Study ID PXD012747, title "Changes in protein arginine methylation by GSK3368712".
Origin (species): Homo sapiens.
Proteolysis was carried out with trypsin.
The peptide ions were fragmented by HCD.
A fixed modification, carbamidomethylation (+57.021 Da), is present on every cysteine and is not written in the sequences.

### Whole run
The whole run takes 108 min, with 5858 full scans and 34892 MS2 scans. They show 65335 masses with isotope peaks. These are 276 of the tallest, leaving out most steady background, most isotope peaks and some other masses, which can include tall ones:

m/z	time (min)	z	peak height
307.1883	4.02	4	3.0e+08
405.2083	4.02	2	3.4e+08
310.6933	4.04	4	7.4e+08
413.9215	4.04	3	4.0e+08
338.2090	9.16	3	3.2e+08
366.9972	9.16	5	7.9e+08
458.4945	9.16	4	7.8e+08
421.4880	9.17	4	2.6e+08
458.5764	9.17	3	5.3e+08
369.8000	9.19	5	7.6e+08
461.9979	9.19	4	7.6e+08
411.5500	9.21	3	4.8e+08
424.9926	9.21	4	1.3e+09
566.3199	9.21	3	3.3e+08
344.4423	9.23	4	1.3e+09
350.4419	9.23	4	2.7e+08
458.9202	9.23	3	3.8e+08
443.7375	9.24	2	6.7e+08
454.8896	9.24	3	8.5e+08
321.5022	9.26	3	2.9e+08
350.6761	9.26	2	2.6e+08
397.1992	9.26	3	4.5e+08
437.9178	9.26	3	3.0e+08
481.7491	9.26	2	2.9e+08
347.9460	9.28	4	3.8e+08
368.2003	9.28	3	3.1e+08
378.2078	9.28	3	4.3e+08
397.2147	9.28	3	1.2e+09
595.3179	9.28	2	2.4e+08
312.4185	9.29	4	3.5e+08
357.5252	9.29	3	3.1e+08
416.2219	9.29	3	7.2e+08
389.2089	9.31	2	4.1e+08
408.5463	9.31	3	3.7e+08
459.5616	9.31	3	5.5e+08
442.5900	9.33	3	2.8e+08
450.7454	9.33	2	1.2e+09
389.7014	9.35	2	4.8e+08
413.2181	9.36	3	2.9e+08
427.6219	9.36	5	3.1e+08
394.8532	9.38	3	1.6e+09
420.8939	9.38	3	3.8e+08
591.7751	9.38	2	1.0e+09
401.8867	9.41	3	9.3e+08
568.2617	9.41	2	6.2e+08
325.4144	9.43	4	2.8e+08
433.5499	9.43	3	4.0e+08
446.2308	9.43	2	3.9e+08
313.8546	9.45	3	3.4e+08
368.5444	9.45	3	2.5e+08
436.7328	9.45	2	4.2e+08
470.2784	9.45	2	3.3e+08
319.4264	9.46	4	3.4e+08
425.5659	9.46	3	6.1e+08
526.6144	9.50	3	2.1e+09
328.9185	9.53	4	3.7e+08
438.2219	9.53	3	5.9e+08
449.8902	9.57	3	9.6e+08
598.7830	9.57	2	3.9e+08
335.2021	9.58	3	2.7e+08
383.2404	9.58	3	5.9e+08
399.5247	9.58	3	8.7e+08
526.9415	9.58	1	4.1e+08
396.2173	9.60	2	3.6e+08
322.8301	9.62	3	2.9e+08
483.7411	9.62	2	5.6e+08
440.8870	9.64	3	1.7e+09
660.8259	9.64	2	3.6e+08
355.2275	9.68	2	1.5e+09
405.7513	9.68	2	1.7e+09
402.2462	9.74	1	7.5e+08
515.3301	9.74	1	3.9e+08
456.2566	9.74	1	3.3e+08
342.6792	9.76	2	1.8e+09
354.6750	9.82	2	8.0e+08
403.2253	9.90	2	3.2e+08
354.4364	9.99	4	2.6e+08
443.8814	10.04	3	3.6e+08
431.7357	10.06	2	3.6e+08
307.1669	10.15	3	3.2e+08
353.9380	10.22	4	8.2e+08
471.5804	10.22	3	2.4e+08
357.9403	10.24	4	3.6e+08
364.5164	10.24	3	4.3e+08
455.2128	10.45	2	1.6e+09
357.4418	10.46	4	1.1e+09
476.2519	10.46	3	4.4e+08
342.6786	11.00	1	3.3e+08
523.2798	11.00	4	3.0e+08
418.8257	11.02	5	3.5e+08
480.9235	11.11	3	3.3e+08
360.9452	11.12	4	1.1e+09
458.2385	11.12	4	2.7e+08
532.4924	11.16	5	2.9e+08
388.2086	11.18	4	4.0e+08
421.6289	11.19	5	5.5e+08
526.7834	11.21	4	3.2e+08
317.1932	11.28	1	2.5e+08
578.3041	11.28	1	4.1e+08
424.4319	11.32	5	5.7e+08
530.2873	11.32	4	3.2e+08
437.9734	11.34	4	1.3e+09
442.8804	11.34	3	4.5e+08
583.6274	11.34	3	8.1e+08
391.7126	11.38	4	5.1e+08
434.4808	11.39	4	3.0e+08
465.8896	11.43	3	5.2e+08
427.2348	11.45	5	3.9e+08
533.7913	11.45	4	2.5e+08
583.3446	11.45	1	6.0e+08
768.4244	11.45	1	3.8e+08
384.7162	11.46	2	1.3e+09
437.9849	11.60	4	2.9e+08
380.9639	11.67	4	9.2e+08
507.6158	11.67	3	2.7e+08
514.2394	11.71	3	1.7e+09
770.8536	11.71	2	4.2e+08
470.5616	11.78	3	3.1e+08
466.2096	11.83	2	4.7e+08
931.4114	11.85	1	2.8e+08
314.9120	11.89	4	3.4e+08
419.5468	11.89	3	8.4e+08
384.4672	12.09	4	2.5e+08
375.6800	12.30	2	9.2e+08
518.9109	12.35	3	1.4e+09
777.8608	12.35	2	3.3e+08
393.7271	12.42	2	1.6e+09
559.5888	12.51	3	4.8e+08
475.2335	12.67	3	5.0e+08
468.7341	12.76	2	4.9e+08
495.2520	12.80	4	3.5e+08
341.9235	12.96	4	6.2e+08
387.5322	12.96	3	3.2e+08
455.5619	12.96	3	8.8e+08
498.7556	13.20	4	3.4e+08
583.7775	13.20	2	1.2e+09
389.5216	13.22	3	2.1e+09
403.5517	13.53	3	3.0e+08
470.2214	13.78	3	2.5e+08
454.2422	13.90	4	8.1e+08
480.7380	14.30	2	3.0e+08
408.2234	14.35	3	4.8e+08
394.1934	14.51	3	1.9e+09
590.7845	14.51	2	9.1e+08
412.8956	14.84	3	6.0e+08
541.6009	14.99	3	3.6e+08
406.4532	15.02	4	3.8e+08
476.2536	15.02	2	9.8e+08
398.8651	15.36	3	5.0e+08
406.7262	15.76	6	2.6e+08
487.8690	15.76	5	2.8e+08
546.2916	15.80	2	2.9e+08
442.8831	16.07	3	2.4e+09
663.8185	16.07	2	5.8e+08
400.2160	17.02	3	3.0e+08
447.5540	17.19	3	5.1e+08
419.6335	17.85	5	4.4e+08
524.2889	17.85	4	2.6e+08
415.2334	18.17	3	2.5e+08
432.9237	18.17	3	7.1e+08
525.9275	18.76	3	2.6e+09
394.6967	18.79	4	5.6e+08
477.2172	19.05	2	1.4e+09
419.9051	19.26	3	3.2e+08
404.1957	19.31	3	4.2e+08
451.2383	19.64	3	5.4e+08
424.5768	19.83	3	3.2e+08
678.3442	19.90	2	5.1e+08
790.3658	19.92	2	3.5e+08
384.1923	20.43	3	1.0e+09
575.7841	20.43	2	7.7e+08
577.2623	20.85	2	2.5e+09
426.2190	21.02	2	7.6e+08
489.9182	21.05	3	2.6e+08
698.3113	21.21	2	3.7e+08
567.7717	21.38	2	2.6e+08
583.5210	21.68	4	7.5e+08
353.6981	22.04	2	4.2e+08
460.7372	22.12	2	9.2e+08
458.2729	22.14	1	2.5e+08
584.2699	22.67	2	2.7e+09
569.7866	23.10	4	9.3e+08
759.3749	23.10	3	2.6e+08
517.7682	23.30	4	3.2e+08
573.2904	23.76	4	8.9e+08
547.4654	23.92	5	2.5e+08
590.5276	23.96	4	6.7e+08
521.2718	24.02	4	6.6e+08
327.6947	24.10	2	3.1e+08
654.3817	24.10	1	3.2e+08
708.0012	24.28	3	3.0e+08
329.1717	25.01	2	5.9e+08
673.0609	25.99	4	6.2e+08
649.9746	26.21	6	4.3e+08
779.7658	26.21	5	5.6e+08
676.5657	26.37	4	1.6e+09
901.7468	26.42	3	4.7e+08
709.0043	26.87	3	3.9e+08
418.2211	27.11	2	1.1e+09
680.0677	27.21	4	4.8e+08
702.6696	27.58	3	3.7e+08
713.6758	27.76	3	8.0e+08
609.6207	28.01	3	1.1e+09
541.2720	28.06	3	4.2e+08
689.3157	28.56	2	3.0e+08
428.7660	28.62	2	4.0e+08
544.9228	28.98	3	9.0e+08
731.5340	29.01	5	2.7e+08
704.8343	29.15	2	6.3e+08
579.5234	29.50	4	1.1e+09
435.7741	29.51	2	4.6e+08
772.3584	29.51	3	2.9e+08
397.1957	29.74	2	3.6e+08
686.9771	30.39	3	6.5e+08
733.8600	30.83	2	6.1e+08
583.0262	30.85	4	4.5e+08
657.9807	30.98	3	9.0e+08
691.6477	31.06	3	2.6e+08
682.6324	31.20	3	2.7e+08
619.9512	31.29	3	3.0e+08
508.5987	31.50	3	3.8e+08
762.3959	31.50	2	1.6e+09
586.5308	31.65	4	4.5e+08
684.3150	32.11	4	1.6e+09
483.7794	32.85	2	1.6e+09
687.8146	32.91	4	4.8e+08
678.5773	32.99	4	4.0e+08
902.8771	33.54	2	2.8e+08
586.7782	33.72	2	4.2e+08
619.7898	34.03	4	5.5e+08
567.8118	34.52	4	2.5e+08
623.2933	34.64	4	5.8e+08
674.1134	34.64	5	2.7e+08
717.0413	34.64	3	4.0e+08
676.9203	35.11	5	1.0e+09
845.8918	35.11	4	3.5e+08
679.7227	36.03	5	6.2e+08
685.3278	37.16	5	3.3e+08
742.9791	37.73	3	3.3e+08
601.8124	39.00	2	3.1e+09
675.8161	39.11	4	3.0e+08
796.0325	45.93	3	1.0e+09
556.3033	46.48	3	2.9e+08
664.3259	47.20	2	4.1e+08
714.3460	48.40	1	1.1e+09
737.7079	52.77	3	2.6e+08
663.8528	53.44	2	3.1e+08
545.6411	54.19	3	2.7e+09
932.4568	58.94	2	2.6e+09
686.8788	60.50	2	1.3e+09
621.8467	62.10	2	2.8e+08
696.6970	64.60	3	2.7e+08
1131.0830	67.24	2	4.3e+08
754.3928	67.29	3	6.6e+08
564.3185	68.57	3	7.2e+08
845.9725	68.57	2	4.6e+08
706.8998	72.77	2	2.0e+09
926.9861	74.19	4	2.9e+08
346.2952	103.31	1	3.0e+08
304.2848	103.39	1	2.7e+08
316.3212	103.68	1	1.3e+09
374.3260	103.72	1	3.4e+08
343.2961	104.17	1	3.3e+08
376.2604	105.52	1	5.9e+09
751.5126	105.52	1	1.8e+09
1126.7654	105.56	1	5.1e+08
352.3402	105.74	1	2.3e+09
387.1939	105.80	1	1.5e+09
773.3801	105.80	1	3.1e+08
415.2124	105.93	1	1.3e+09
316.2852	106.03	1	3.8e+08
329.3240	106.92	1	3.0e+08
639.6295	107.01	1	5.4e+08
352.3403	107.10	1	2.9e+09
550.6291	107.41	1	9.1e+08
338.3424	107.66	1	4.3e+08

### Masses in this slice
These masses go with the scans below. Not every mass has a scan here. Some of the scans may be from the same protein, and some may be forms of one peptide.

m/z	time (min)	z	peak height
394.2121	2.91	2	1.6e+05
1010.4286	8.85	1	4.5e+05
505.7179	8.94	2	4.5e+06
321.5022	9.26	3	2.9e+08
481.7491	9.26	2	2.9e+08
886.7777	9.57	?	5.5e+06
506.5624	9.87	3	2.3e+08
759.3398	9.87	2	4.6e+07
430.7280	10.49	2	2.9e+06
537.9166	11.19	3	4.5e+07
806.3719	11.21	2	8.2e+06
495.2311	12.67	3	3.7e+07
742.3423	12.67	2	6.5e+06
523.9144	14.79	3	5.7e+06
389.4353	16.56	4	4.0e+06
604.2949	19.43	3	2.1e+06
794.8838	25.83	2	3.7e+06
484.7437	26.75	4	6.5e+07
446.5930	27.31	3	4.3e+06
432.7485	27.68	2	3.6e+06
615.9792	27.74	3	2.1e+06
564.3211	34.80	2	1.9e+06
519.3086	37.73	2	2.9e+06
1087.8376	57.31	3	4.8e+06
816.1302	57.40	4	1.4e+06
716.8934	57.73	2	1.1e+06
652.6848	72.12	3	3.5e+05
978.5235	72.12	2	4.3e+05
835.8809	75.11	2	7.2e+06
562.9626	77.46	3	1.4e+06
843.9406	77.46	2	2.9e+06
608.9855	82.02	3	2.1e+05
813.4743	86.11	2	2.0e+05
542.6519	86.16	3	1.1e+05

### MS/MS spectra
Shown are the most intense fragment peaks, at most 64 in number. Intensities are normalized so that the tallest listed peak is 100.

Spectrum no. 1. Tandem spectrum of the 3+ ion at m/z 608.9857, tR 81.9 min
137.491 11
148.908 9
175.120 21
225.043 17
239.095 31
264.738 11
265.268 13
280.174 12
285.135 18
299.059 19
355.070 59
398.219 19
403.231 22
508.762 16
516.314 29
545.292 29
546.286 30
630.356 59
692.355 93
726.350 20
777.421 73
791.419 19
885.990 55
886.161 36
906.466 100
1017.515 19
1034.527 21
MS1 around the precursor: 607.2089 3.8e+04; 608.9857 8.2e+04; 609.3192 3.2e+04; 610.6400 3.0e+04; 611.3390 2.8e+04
Peaks accounted for: 175.120 -> y1, 403.231 -> y3, 516.314 -> y4, 630.356 -> y5, 777.421 -> y6, 906.466 -> y7, 1034.527 -> y8, 285.135 -> b2, 398.219 -> b3, 545.292 -> b4, 692.355 -> b5, 791.419 -> b6, 508.762 -> y8-H2O++
Assignment: HFIFFVQEFNLIDR (near certain)

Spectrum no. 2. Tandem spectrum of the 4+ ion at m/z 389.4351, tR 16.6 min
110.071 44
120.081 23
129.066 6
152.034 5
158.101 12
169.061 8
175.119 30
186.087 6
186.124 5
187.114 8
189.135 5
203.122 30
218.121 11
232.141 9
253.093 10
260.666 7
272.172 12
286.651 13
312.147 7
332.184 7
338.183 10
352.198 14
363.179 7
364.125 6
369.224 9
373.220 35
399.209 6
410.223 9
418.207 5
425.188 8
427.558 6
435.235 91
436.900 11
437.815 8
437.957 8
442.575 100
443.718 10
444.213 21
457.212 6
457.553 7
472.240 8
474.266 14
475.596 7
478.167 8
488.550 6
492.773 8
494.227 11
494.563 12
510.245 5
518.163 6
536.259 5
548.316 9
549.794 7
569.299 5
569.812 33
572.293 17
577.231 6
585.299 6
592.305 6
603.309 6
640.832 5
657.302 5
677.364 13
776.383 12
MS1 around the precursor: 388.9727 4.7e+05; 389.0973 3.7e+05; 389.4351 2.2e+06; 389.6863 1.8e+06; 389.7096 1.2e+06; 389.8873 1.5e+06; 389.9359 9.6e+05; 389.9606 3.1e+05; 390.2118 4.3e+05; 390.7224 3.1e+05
Peaks accounted for: 175.119 -> y1, 338.183 -> y2, 435.235 -> y3, 218.121 -> y3++, 572.293 -> y4, 286.651 -> y4++, 776.383 -> y6, 186.087 -> b2, 418.207 -> y3-NH3, 444.213 -> y7-NH3++, 169.061 -> b2-NH3, 110.071 -> imm(H), 120.081 -> imm(F)
Assignment: GQNHN(deam)VQGFHPYR (toss-up) / GQN(deam)HNVQGFHPYR (long shot) / GQNHNVQ(deam)GFHPYR (long shot)

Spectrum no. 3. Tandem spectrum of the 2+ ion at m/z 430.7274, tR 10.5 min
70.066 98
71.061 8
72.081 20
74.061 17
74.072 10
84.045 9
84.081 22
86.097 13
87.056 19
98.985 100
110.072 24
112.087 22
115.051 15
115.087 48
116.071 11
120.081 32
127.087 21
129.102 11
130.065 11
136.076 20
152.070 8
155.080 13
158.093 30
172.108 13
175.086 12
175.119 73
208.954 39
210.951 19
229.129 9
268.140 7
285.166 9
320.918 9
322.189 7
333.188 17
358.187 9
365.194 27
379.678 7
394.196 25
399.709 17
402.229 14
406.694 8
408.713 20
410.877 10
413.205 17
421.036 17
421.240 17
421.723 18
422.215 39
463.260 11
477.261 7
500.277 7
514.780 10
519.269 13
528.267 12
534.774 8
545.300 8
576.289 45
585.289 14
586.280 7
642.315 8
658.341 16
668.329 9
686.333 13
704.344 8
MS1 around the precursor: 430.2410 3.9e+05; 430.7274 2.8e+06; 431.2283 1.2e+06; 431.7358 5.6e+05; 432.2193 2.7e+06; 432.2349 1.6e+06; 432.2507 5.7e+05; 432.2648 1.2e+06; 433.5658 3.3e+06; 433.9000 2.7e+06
Peaks accounted for: 175.119 -> y1, 333.188 -> y3, 519.269 -> y4, 576.289 -> y5, 115.051 -> b2, 285.166 -> b3, 528.267 -> b5, 585.289 -> b6, 686.333 -> b7, 158.093 -> y1-NH3, 365.194 -> y6-NH3++, 268.140 -> b3-NH3, 668.329 -> b7-H2O, 87.056 -> a2, 500.277 -> a5, 658.341 -> a7, 421.723 -> precursor-H2O++, 422.215 -> precursor-NH3++, 74.061 -> imm(T), 112.087 -> imm(R-NH3)
Assignment: GGR(me)GWGTR (near certain)

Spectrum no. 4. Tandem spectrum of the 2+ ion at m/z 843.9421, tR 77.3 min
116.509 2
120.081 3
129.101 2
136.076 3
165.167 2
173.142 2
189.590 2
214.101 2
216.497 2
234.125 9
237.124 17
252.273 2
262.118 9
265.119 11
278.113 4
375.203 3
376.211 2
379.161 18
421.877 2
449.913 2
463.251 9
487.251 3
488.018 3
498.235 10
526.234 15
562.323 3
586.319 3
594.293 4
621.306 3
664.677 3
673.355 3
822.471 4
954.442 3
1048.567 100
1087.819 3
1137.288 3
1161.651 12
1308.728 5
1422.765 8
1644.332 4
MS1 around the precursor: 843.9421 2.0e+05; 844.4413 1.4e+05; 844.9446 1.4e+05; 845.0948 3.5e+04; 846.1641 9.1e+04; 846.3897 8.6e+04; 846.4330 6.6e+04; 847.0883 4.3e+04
Peaks accounted for: 463.251 -> y4, 562.323 -> y5, 822.471 -> y7, 1048.567 -> y9, 1161.651 -> y10, 1308.728 -> y11, 1422.765 -> y12, 265.119 -> b2, 379.161 -> b3, 526.234 -> b4, 129.101 -> y1-H2O, 621.306 -> b5-H2O, 237.124 -> a2, 498.235 -> a4, 234.125 -> int NF-CO, 262.118 -> int NF, 278.113 -> int YN, 375.203 -> int NFL, 673.355 -> int PEFLVS, 120.081 -> imm(F), 136.076 -> imm(Y)
Assignment: TYNFLPEFLVSTQK (near certain)

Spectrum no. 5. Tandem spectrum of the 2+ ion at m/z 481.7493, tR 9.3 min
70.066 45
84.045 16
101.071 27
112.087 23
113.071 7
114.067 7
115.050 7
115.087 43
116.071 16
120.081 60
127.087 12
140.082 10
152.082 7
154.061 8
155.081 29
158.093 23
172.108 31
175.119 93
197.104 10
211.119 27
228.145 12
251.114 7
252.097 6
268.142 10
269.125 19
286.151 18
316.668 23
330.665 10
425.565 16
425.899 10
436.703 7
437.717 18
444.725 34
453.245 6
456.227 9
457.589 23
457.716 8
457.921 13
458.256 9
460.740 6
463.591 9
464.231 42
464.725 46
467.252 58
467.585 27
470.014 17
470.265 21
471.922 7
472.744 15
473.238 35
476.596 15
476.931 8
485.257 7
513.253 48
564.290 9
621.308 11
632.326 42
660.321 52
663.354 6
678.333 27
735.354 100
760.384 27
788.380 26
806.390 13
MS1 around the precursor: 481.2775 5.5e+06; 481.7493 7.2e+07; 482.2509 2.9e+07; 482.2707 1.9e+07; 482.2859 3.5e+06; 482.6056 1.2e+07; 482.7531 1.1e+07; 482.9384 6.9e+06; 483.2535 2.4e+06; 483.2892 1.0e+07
Peaks accounted for: 175.119 -> y1, 564.290 -> y5, 621.308 -> y6, 678.333 -> y7, 735.354 -> y8, 228.145 -> b2, 456.227 -> b6, 513.253 -> b7, 660.321 -> b8, 330.665 -> b8++, 788.380 -> b9, 158.093 -> y1-NH3, 286.151 -> y2-NH3, 444.725 -> y9-NH3++, 211.119 -> b2-NH3, 268.142 -> b3-NH3, 485.257 -> a7, 632.326 -> a8, 760.384 -> a9, 472.744 -> precursor-H2O++, 473.238 -> precursor-NH3++, 115.050 -> int GG, 84.045 -> imm(Q-NH3), 101.071 -> imm(Q), 112.087 -> imm(R-NH3), 120.081 -> imm(F)
Assignment: GR(me)GGGGGFQR (near certain)

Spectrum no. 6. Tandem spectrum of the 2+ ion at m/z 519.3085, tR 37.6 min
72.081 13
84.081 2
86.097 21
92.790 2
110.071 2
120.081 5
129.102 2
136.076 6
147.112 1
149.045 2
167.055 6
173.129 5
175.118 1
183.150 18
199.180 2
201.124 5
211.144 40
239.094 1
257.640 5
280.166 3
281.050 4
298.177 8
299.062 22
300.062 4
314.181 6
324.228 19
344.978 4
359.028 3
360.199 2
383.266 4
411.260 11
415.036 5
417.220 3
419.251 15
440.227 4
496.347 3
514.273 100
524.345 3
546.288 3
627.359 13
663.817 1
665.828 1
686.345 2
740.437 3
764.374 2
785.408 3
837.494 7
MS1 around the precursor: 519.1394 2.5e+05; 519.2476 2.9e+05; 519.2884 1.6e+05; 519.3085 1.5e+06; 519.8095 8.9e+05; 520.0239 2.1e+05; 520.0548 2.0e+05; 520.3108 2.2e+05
Peaks accounted for: 360.199 -> y4, 417.220 -> y5, 514.273 -> y6, 257.640 -> y6++, 627.359 -> y7, 314.181 -> y7++, 740.437 -> y8, 837.494 -> y9, 419.251 -> y9++, 201.124 -> b2, 298.177 -> b3, 411.260 -> b4, 524.345 -> b5, 280.166 -> b3-H2O, 173.129 -> a2, 383.266 -> a4, 496.347 -> a5, 183.150 -> int PL-CO, 211.144 -> int PL, 324.228 -> int PLL, 86.097 -> imm(L/I)
Assignment: LSPLLPGGGGR(me) (near certain)

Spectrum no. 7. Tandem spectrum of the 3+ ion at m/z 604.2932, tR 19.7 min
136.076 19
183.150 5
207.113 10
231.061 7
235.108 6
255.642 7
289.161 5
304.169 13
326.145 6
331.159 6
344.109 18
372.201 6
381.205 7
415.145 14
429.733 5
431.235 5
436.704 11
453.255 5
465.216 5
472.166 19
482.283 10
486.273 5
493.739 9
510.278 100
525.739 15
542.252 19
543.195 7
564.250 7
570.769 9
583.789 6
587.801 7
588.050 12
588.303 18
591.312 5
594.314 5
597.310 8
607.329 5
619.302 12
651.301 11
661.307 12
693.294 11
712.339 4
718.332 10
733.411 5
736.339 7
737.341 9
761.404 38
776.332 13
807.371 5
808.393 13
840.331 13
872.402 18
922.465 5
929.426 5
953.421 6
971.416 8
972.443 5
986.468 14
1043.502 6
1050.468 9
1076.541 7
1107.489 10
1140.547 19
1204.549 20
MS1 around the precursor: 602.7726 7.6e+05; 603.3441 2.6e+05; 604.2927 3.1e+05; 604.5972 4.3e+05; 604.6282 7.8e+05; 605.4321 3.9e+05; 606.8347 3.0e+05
Peaks accounted for: nothing assigned
Assignment: none found

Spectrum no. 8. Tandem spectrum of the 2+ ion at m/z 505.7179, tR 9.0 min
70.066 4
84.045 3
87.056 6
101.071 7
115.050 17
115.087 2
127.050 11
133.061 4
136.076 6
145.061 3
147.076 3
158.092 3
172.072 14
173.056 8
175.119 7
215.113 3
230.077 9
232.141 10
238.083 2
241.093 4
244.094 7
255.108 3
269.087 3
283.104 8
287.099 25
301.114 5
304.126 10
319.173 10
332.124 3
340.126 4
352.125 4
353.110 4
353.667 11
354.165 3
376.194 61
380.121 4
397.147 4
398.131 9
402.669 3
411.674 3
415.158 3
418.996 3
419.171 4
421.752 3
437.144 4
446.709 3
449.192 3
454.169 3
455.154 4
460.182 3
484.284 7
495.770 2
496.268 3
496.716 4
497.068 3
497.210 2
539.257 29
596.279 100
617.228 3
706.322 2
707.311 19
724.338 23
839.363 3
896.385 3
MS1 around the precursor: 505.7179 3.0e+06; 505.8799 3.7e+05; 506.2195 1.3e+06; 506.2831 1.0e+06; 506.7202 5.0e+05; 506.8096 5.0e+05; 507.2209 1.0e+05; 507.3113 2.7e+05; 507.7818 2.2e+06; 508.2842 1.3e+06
Peaks accounted for: 175.119 -> y1, 232.141 -> y2, 319.173 -> y3, 376.194 -> y4, 539.257 -> y5, 596.279 -> y6, 724.338 -> y7, 839.363 -> y8, 896.385 -> y9, 115.050 -> b2, 172.072 -> b3, 287.099 -> b4, 415.158 -> b5, 158.092 -> y1-NH3, 215.113 -> y2-NH3, 706.322 -> y7-H2O, 707.311 -> y7-NH3, 353.667 -> y7-H2O++, 411.674 -> y8-NH3++, 269.087 -> b4-H2O, 397.147 -> b5-H2O, 398.131 -> b5-NH3, 454.169 -> b6-H2O, 455.154 -> b6-NH3, 617.228 -> b7-H2O, 87.056 -> a2, 496.716 -> precursor-H2O++, 497.210 -> precursor-NH3++, 127.050 -> int GS-H2O, 145.061 -> int GS, 173.056 -> int GD, 230.077 -> int GGD, 244.094 -> int DQ, 301.114 -> int GDQ, 84.045 -> imm(Q-NH3), 101.071 -> imm(Q), 136.076 -> imm(Y)
Assignment: GGGDQGYGSGR (near certain)

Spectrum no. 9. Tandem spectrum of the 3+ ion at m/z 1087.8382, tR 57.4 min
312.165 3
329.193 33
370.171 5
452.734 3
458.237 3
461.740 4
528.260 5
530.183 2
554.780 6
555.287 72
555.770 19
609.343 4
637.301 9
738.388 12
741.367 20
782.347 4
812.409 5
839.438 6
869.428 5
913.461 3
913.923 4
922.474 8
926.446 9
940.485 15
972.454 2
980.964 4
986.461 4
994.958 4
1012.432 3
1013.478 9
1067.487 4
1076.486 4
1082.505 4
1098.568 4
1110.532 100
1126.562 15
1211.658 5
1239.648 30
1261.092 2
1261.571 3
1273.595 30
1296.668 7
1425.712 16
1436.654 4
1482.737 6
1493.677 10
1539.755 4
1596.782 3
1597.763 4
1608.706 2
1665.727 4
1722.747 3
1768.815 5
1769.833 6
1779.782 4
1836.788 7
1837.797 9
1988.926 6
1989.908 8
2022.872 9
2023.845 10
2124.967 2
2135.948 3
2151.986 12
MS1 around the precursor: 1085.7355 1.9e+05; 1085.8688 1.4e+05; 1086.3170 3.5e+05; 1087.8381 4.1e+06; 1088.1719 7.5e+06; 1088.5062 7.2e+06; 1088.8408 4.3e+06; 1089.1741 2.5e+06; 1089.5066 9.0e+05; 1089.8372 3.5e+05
Peaks accounted for: 329.193 -> y3, 458.237 -> y4, 555.287 -> y5, 741.367 -> y6, 812.409 -> y7, 869.428 -> y8, 926.446 -> y9, 1013.478 -> y10, 1110.532 -> y11, 555.770 -> y11++, 1273.595 -> y12, 637.301 -> y12++, 1436.654 -> y13, 1493.677 -> y14, 1608.706 -> y15, 1665.727 -> y16, 1722.747 -> y17, 1779.782 -> y18, 1836.788 -> y19, 2022.872 -> y21, 2135.948 -> y22, 609.343 -> b7, 738.388 -> b8, 839.438 -> b9, 940.485 -> b10, 1126.562 -> b11, 1239.648 -> b12, 1296.668 -> b13, 1425.712 -> b14, 1482.737 -> b15, 1539.755 -> b16, 1596.782 -> b17, 1768.815 -> b19, 1988.926 -> b21, 994.958 -> b21++, 2151.986 -> b22, 1076.486 -> b22++, 312.165 -> y3-NH3, 922.474 -> b10-H2O, 461.740 -> b10-H2O++, 554.780 -> b11-H2O++, 1067.487 -> b22-H2O++, 1098.568 -> a11, 1211.658 -> a12, 370.171 -> int PSGGA, 1769.833 -> b19 isotope, 1837.797 -> y19 isotope
Assignment: VR(me)GGGPAETTWLGEGGGGDGYYPSGGAWPEPGR (near certain)

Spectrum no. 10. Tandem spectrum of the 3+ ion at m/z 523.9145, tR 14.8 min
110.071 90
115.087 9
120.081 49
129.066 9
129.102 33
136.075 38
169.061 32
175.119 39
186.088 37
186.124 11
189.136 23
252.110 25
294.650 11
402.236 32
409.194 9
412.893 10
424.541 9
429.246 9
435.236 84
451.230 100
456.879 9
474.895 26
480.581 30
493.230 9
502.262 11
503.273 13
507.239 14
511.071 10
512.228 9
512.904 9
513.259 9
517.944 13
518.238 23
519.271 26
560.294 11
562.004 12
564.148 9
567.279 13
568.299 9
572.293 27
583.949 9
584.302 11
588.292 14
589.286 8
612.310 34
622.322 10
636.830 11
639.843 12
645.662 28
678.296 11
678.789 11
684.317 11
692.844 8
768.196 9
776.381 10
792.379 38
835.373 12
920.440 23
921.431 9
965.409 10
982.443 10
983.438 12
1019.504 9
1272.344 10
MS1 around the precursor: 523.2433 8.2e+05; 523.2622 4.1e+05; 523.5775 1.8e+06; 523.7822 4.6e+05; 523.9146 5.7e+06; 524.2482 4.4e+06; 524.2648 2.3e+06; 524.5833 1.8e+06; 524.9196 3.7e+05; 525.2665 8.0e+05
Peaks accounted for: 175.119 -> y1, 435.236 -> y3, 588.292 -> y4, 294.650 -> y4++, 792.379 -> y6, 920.440 -> y7, 1019.504 -> y8, 567.279 -> y9++, 186.088 -> b2, 835.373 -> b8, 982.443 -> b9, 684.317 -> y11-NH3++, 169.061 -> b2-NH3, 409.194 -> b8-H2O++, 518.238 -> precursor-NH3+++, 252.110 -> int NH, 110.071 -> imm(H), 120.081 -> imm(F), 136.075 -> imm(Y)
Assignment: GQNHNVQGFH(ox)PYR (toss-up) / GQNHNVQGFHP(ox)YR (long shot)

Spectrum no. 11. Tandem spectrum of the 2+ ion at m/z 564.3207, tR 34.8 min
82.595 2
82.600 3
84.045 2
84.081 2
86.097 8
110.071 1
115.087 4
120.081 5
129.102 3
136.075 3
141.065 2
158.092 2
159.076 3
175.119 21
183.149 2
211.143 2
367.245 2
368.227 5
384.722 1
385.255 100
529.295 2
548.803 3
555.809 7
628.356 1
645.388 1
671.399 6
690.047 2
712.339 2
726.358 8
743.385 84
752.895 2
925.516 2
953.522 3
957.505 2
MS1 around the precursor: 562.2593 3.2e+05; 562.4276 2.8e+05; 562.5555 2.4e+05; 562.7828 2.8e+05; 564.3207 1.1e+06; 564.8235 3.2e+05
Peaks accounted for: 175.119 -> y1, 385.255 -> y3, 957.505 -> y9, 529.295 -> b5, 628.356 -> b6, 743.385 -> b7, 953.522 -> b9, 158.092 -> y1-NH3, 367.245 -> y3-H2O, 368.227 -> y3-NH3, 726.358 -> b7-NH3, 555.809 -> precursor-NH3++, 183.149 -> int PL-CO, 211.143 -> int PL, 86.097 -> imm(L/I)
Assignment: R(me)GGMIVDPLR (near certain)

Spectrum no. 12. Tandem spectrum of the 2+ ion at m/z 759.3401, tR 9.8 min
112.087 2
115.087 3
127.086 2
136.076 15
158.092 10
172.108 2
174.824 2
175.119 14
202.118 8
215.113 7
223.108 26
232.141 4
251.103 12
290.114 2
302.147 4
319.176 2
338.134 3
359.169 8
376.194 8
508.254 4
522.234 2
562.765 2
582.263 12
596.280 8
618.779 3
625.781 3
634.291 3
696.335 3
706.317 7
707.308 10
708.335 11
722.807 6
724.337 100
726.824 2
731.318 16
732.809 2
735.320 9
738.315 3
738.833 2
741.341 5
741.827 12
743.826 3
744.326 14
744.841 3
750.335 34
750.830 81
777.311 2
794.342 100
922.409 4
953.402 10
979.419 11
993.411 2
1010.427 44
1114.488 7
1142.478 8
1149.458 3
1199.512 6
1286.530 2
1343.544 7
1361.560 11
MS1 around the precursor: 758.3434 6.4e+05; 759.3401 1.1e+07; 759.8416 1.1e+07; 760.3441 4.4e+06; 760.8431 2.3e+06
Compared with scan 8, the neutral mass is about 507.24 Da heavier. The peaks in common include that scan's y1, y2, y3, y4, y6 and y7. Shifted by that mass: that scan's b4 to 794.342 (b8 here), b5 to 922.409 (b9 here).
Peaks accounted for: 175.119 -> y1, 232.141 -> y2, 319.176 -> y3, 376.194 -> y4, 596.280 -> y6, 724.337 -> y7, 953.402 -> y10, 1010.427 -> y11, 634.291 -> y13++, 251.103 -> b2, 338.134 -> b3, 508.254 -> b4, 794.342 -> b8, 922.409 -> b9, 979.419 -> b10, 1142.478 -> b11, 1199.512 -> b12, 1286.530 -> b13, 1343.544 -> b14, 158.092 -> y1-NH3, 215.113 -> y2-NH3, 302.147 -> y3-NH3, 359.169 -> y4-NH3, 522.234 -> y5-NH3, 706.317 -> y7-H2O, 707.308 -> y7-NH3, 993.411 -> y11-NH3, 582.263 -> y12-NH3++, 625.781 -> y13-NH3++, 777.311 -> b8-NH3, 223.108 -> a2, 1114.488 -> a11, 750.335 -> precursor-H2O++, 750.830 -> precursor-NH3++, 112.087 -> imm(R-NH3), 136.076 -> imm(Y)
Assignment: SYSR(me)GGGDQGYGSGR (near certain)

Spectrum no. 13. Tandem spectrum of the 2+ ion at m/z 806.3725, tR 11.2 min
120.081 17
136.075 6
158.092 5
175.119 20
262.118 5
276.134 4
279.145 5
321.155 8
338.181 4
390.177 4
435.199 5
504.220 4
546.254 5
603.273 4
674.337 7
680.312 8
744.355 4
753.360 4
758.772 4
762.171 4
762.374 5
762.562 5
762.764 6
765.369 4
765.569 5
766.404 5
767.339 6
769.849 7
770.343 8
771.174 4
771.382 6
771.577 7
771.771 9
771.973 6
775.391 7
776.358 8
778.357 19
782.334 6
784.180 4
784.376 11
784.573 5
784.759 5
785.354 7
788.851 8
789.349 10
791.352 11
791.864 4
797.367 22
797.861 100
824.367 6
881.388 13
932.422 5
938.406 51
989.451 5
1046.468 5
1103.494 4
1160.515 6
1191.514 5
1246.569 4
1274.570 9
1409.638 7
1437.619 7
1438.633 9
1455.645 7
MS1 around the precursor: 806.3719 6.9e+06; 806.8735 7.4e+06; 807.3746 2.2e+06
Peaks accounted for: 175.119 -> y1, 338.181 -> y2, 680.312 -> y7, 767.339 -> y8, 824.367 -> y9, 881.388 -> y10, 938.406 -> y11, 262.118 -> b3, 390.177 -> b4, 504.220 -> b5, 674.337 -> b6, 932.422 -> b10, 989.451 -> b11, 1046.468 -> b12, 1103.494 -> b13, 1160.515 -> b14, 1274.570 -> b15, 1437.619 -> b16, 158.092 -> y1-NH3, 321.155 -> y2-NH3, 435.199 -> y3-NH3, 546.254 -> y12-NH3++, 603.273 -> y13-NH3++, 1246.569 -> a15, 797.367 -> precursor-H2O++, 797.861 -> precursor-NH3++, 276.134 -> int FQ, 120.081 -> imm(F), 136.075 -> imm(Y), 1438.633 -> b16 isotope
Assignment: GGFQNR(me)GGGSGGGGNYR (near certain)

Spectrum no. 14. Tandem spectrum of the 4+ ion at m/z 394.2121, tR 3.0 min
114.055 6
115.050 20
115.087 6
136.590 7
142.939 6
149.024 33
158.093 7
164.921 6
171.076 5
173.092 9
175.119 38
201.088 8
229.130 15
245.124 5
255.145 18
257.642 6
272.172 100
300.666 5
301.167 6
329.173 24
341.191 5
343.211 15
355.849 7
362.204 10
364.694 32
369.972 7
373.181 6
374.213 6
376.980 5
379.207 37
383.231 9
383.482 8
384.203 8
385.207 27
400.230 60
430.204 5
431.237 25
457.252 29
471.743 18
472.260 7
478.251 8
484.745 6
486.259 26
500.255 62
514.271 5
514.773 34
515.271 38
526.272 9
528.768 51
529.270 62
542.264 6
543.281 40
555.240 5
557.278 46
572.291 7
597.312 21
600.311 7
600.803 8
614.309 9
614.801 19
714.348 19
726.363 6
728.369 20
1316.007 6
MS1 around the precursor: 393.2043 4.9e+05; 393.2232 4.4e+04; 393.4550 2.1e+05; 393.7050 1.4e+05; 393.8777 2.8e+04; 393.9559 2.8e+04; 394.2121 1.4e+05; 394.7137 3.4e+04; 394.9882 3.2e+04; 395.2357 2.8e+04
Peaks accounted for: 175.119 -> y1, 272.172 -> y2, 136.590 -> y2++, 343.211 -> y3, 400.230 -> y4, 457.252 -> y5, 229.130 -> y5++, 486.259 -> y13+++, 158.093 -> y1-NH3, 255.145 -> y2-NH3
Assignment: NLTLRCQVEGGAPR as its M+3 isotope (very likely)

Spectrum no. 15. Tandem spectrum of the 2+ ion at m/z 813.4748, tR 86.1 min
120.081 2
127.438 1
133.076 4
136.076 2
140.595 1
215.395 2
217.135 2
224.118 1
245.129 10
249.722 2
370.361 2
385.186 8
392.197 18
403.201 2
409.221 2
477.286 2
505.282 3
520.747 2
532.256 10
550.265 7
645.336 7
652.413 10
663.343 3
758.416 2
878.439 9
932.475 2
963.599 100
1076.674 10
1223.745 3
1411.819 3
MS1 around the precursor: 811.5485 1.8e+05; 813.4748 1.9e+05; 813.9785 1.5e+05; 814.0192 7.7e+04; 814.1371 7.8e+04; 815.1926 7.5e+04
Peaks accounted for: 652.413 -> y6, 963.599 -> y9, 1076.674 -> y10, 1223.745 -> y11, 403.201 -> b4, 550.265 -> b5, 663.343 -> b6, 385.186 -> b4-H2O, 532.256 -> b5-H2O, 645.336 -> b6-H2O, 217.135 -> int PF-CO, 245.129 -> int PF, 392.197 -> int PFF, 505.282 -> int PFFI, 120.081 -> imm(F)
Assignment: SAPFFIPTIPGLVPR(me) (very likely)

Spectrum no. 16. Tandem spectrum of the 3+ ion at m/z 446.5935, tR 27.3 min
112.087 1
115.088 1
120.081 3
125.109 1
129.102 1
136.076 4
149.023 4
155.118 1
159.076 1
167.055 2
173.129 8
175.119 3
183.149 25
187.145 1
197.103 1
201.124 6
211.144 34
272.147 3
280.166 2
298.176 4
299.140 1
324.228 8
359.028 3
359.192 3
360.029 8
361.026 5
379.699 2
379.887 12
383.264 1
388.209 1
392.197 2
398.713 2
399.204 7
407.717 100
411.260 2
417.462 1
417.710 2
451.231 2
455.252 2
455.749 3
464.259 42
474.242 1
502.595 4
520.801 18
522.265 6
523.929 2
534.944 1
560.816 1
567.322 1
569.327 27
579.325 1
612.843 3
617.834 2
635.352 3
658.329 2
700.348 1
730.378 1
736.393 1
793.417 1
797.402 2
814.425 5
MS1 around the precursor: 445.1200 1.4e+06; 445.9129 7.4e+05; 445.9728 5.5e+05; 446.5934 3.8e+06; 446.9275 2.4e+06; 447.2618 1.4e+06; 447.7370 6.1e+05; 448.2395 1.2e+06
Relative to scan 6, the neutral mass is about 300.16 Da heavier. Recurring here: scan 6's b2, b3 and b4. Shifted by that mass, divided by the ion's charge: that scan's y6 to 814.425 (y9 here), y6++ to 407.717 (y9++ here), y7++ to 464.259 (y10++ here), y9++ to 569.327 (y12++ here).
Peaks accounted for: 175.119 -> y1, 359.192 -> y8++, 814.425 -> y9, 407.717 -> y9++, 464.259 -> y10++, 520.801 -> y11++, 569.327 -> y12++, 379.887 -> y12+++, 612.843 -> y13++, 201.124 -> b2, 298.176 -> b3, 411.260 -> b4, 700.348 -> y8-NH3, 797.402 -> y9-NH3, 398.713 -> y9-H2O++, 399.204 -> y9-NH3++, 455.252 -> y10-H2O++, 455.749 -> y10-NH3++, 560.816 -> y12-NH3++, 280.166 -> b3-H2O, 173.129 -> a2, 383.264 -> a4, 183.149 -> int PL-CO, 211.144 -> int PL, 324.228 -> int PLL, 112.087 -> imm(R-NH3)
Assignment: LSPLLPGGGGR(me)GSR (near certain)

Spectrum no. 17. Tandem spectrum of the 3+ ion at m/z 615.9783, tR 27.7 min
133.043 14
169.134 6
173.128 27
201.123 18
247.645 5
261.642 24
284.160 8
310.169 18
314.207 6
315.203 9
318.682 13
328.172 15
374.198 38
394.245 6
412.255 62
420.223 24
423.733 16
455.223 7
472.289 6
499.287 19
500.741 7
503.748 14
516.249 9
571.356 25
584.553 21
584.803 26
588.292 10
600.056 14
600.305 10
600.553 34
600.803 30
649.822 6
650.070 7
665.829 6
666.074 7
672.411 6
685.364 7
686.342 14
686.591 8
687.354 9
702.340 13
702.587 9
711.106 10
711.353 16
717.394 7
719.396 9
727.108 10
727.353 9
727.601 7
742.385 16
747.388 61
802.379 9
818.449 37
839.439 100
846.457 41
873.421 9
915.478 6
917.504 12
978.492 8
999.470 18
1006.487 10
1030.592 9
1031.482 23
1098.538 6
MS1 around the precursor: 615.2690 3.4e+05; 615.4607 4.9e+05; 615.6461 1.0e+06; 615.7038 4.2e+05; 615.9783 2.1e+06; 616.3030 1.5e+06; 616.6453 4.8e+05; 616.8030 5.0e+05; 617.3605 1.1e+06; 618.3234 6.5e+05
Peaks accounted for: 315.203 -> y3, 412.255 -> y4, 499.287 -> y5, 685.364 -> y6, 742.385 -> y7, 839.439 -> y8, 420.223 -> y8++, 999.470 -> y9, 1098.538 -> y10, 328.172 -> b4, 261.642 -> b6++, 310.169 -> b7++, 747.388 -> b8, 374.198 -> b8++, 846.457 -> b9, 423.733 -> b9++, 1006.487 -> b10, 503.748 -> b10++, 201.123 -> y2-NH3, 394.245 -> y4-H2O, 702.340 -> y13-NH3++, 719.396 -> a8, 978.492 -> a10, 133.043 -> imm(C(cam))
Assignment: GGGRPPPQVCPGWSPPAK as its M+1 isotope (near certain)

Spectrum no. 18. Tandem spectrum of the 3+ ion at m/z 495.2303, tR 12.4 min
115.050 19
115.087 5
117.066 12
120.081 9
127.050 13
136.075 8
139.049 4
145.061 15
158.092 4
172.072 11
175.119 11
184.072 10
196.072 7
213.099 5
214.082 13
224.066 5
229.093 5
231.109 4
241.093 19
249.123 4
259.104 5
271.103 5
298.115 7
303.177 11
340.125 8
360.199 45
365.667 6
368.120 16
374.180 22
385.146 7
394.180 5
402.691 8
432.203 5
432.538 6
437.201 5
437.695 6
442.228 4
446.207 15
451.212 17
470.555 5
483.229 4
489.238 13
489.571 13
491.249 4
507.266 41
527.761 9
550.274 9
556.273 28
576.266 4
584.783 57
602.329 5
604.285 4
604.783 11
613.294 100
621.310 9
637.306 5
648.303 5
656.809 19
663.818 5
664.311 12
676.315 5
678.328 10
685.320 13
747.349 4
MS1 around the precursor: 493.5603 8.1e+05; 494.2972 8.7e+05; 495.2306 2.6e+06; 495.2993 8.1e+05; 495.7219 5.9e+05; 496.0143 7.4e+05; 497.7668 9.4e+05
Peaks accounted for: 175.119 -> y1, 550.274 -> y5, 442.228 -> y7++, 527.761 -> y9++, 556.273 -> y10++, 584.783 -> y11++, 613.294 -> y12++, 656.809 -> y13++, 685.320 -> y14++, 115.050 -> b2, 172.072 -> b3, 259.104 -> b4, 158.092 -> y1-NH3, 576.266 -> y11-NH3++, 604.783 -> y12-NH3++, 648.303 -> y13-NH3++, 676.315 -> y14-H2O++, 241.093 -> b4-H2O, 298.115 -> b5-H2O, 231.109 -> a4, 117.066 -> int GS-CO, 127.050 -> int GS-H2O, 145.061 -> int GS, 229.093 -> int GGN, 120.081 -> imm(F), 136.075 -> imm(Y)
Assignment: GGGSGGGGNYR(me)GGFNR (near certain)

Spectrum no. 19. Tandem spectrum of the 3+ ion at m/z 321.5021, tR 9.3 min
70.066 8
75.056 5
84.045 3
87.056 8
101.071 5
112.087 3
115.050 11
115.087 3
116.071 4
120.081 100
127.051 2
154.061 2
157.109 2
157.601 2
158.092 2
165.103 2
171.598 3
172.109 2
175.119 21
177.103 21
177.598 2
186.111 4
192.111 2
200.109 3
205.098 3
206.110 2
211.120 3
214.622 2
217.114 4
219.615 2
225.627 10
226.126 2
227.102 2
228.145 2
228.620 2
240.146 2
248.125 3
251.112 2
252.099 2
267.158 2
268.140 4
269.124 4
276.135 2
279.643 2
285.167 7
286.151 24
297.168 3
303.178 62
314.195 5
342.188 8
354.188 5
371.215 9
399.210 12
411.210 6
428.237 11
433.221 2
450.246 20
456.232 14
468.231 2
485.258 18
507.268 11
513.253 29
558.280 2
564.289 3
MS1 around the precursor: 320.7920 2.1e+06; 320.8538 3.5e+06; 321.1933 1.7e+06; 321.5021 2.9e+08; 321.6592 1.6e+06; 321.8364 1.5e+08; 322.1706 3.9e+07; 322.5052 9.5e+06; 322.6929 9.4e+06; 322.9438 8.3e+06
The same neutral mass as scan 5, at another charge and at about the same time. Shared peaks include that scan's b2, b6, b7, y1 and y5.
Peaks accounted for: 175.119 -> y1, 303.178 -> y2, 450.246 -> y3, 225.627 -> y3++, 507.268 -> y4, 564.289 -> y5, 228.145 -> b2, 285.167 -> b3, 342.188 -> b4, 171.598 -> b4++, 399.210 -> b5, 200.109 -> b5++, 456.232 -> b6, 228.620 -> b6++, 513.253 -> b7, 157.109 -> y1-H2O, 158.092 -> y1-NH3, 286.151 -> y2-NH3, 433.221 -> y3-NH3, 217.114 -> y3-NH3++, 211.120 -> b2-NH3, 267.158 -> b3-H2O, 268.140 -> b3-NH3, 219.615 -> b6-H2O++, 248.125 -> b7-H2O++, 314.195 -> a4, 371.215 -> a5, 428.237 -> a6, 485.258 -> a7, 87.056 -> int GG-CO, 115.050 -> int GG, 177.103 -> int GF-CO, 205.098 -> int GF, 276.135 -> int FQ, 84.045 -> imm(Q-NH3), 101.071 -> imm(Q), 112.087 -> imm(R-NH3), 120.081 -> imm(F), 226.126 -> y3++ isotope
Assignment: GR(me)GGGGGFQR (near certain)

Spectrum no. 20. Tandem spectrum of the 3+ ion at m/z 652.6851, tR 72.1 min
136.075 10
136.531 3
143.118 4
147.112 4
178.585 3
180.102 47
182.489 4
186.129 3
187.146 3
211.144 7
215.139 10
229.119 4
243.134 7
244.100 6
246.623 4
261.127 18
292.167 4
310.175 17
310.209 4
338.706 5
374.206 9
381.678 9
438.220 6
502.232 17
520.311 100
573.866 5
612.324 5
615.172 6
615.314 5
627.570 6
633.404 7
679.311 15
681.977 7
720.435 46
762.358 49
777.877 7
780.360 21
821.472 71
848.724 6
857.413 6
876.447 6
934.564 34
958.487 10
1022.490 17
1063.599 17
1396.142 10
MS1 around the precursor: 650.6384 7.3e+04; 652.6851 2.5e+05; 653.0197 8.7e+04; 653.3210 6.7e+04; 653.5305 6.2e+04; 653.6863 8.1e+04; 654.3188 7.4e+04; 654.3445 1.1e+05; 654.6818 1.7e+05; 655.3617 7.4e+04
Peaks accounted for: 147.112 -> y1, 310.175 -> y2, 520.311 -> y4, 633.404 -> y5, 720.435 -> y6, 821.472 -> y7, 934.564 -> y8, 1063.599 -> y9, 261.127 -> b2, 679.311 -> b6, 780.360 -> b7, 1022.490 -> b9, 292.167 -> y2-H2O, 615.314 -> b6-CH4SO, 762.358 -> b7-H2O, 958.487 -> b9-CH4SO, 187.146 -> int TL-CO, 211.144 -> int IP, 215.139 -> int TL, 243.134 -> int LE, 374.206 -> int PLY, 136.075 -> imm(Y)
Assignment: LM(ox)PGTYTLEITSIPLYK (near certain)

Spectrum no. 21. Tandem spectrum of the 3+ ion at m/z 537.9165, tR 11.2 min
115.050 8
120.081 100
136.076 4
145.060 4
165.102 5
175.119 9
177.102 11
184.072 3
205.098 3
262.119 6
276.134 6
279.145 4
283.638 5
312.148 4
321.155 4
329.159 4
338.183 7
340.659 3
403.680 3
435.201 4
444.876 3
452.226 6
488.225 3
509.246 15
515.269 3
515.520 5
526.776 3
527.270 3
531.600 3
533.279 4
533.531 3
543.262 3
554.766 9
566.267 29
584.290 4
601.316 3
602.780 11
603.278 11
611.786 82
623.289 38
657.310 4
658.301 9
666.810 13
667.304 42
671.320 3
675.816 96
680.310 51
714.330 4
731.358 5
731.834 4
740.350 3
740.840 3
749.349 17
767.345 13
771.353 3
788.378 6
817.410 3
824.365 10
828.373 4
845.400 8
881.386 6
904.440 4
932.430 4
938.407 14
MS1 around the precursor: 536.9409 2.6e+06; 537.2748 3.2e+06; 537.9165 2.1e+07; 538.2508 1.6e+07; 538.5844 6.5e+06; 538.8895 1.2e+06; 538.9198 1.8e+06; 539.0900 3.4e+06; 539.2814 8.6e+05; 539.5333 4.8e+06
Same neutral mass as scan 13, at another charge and at about the same time. Shared peaks include that scan's b10, y1, y2, y7, y8, y9, y10 and y11.
Peaks accounted for: 175.119 -> y1, 338.183 -> y2, 452.226 -> y3, 509.246 -> y4, 566.267 -> y5, 283.638 -> y5++, 623.289 -> y6, 312.148 -> y6++, 680.310 -> y7, 340.659 -> y7++, 767.345 -> y8, 824.365 -> y9, 881.386 -> y10, 938.407 -> y11, 554.766 -> y12++, 611.786 -> y13++, 675.816 -> y14++, 749.349 -> y15++, 115.050 -> b2, 262.119 -> b3, 731.358 -> b7, 788.378 -> b8, 845.400 -> b9, 932.430 -> b10, 321.155 -> y2-NH3, 435.201 -> y3-NH3, 403.680 -> y9-H2O++, 602.780 -> y13-H2O++, 603.278 -> y13-NH3++, 666.810 -> y14-H2O++, 667.304 -> y14-NH3++, 740.350 -> y15-H2O++, 740.840 -> y15-NH3++, 657.310 -> b6-NH3, 329.159 -> b6-NH3++, 714.330 -> b7-NH3, 771.353 -> b8-NH3, 828.373 -> b9-NH3, 817.410 -> a9, 904.440 -> a10, 145.060 -> int GS, 177.102 -> int GF-CO, 205.098 -> int GF, 276.134 -> int FQ, 120.081 -> imm(F), 136.076 -> imm(Y)
Assignment: GGFQNR(me)GGGSGGGGNYR (near certain)

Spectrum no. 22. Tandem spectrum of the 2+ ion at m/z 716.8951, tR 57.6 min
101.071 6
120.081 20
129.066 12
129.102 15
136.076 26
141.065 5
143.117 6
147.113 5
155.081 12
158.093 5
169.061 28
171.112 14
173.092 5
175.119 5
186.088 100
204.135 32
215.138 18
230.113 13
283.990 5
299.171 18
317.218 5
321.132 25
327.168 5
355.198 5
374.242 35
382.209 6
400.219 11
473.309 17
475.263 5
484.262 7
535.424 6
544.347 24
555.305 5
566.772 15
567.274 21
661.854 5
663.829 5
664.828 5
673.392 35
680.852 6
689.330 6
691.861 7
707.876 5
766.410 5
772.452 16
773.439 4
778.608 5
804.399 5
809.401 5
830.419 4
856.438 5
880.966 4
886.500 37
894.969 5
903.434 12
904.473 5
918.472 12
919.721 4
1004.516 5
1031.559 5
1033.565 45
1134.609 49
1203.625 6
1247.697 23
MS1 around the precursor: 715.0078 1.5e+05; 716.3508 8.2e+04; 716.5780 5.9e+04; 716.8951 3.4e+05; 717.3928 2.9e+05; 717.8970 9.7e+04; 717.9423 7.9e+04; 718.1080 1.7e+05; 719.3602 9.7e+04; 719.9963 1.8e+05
Peaks accounted for: 147.113 -> y1, 204.135 -> y2, 317.218 -> y3, 374.242 -> y4, 473.309 -> y5, 544.347 -> y6, 673.392 -> y7, 772.452 -> y8, 886.500 -> y9, 1033.565 -> y10, 1134.609 -> y11, 1247.697 -> y12, 186.088 -> b2, 299.171 -> b3, 400.219 -> b4, 129.102 -> y1-H2O, 169.061 -> b2-NH3, 382.209 -> b4-H2O, 158.093 -> a2, 143.117 -> int AV-CO, 171.112 -> int AV, 215.138 -> int LT, 101.071 -> imm(Q), 120.081 -> imm(F)
Assignment: GQLTFNVEAVGIGK (near certain)

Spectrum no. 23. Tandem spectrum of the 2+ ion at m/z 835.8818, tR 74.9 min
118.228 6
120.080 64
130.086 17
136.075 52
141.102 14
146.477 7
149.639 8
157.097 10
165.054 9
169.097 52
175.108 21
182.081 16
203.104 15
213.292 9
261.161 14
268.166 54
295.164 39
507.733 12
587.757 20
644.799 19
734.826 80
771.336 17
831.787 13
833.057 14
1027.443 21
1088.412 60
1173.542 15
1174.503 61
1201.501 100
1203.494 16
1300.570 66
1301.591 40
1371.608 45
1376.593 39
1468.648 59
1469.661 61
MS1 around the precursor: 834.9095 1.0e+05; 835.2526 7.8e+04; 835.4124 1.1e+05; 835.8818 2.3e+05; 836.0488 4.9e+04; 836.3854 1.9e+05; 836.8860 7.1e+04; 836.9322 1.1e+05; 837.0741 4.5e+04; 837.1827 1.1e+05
Peaks accounted for: nothing assigned
Assignment: not identified

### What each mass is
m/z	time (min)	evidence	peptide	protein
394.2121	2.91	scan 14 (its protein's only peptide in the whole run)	NLTLRCQVEGGAPR as its M+3 isotope	ICAM1 (rests on one peptide)
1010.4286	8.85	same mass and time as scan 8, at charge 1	GGGDQGYGSGR	RBM3
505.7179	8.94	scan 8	GGGDQGYGSGR	RBM3
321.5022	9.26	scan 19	GR(me)GGGGGFQR	HNRNPUL1
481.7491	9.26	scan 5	GR(me)GGGGGFQR	HNRNPUL1
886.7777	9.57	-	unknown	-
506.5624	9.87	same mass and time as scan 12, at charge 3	SYSR(me)GGGDQGYGSGR	RBM3
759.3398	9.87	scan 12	SYSR(me)GGGDQGYGSGR	RBM3
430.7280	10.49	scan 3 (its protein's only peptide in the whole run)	GGR(me)GWGTR	API5 (rests on one peptide)
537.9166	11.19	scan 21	GGFQNR(me)GGGSGGGGNYR	HNRNPUL1
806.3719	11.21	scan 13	GGFQNR(me)GGGSGGGGNYR	HNRNPUL1
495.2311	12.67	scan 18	GGGSGGGGNYR(me)GGFNR	HNRNPUL1
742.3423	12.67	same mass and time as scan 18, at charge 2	GGGSGGGGNYR(me)GGFNR	HNRNPUL1
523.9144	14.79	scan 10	GQNHNVQGFH(ox)PYR (only a guess)	DAZAP1, if the peptide is right
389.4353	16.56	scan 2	GQNHN(deam)VQGFHPYR (site uncertain)	DAZAP1
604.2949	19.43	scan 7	unknown	-
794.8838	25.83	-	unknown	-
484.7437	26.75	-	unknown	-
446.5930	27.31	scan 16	LSPLLPGGGGR(me)GSR	MIA2
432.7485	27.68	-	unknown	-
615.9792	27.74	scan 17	GGGRPPPQVCPGWSPPAK as its M+1 isotope	PRRC2A
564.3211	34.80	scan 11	R(me)GGMIVDPLR	PSMF1
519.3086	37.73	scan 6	LSPLLPGGGGR(me)	MIA2
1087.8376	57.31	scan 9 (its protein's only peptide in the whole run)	VR(me)GGGPAETTWLGEGGGGDGYYPSGGAWPEPGR	BAG4 (rests on one peptide)
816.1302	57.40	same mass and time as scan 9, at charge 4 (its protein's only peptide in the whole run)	VR(me)GGGPAETTWLGEGGGGDGYYPSGGAWPEPGR	BAG4 (rests on one peptide)
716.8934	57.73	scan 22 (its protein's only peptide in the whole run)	GQLTFNVEAVGIGK	POLR3GL (rests on one peptide)
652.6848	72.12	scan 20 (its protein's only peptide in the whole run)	LM(ox)PGTYTLEITSIPLYK	FBN2 (rests on one peptide)
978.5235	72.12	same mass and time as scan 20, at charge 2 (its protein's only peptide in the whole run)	LM(ox)PGTYTLEITSIPLYK	FBN2 (rests on one peptide)
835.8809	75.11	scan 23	unknown	-
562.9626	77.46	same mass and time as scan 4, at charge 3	TYNFLPEFLVSTQK	SERPINB1
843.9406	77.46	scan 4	TYNFLPEFLVSTQK	SERPINB1
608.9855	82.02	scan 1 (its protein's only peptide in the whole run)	HFIFFVQEFNLIDR	MOB1A (or a close relative) (rests on one peptide)
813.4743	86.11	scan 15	SAPFFIPTIPGLVPR(me)	WDR36
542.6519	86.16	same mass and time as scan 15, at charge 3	SAPFFIPTIPGLVPR(me)	WDR36

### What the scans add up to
- Scans 5, 13, 18, 19 and 21: 3 peptides of Heterogeneous nuclear ribonucleoprotein U-like protein 1 (HNRNPUL1, Q9BUJ2). These scans cover residues 619-628 and 640-661 of its 856 residues.
- Scans 6 and 16: 2 peptides of Melanoma inhibitory activity protein 2 (MIA2, Q96PC5). These scans cover residues 1155-1168 of its 1412 residues.
- Scans 8 and 12: 2 peptides of RNA-binding protein 3 (RBM3, P98179). These scans cover residues 102-116 of its 157 residues.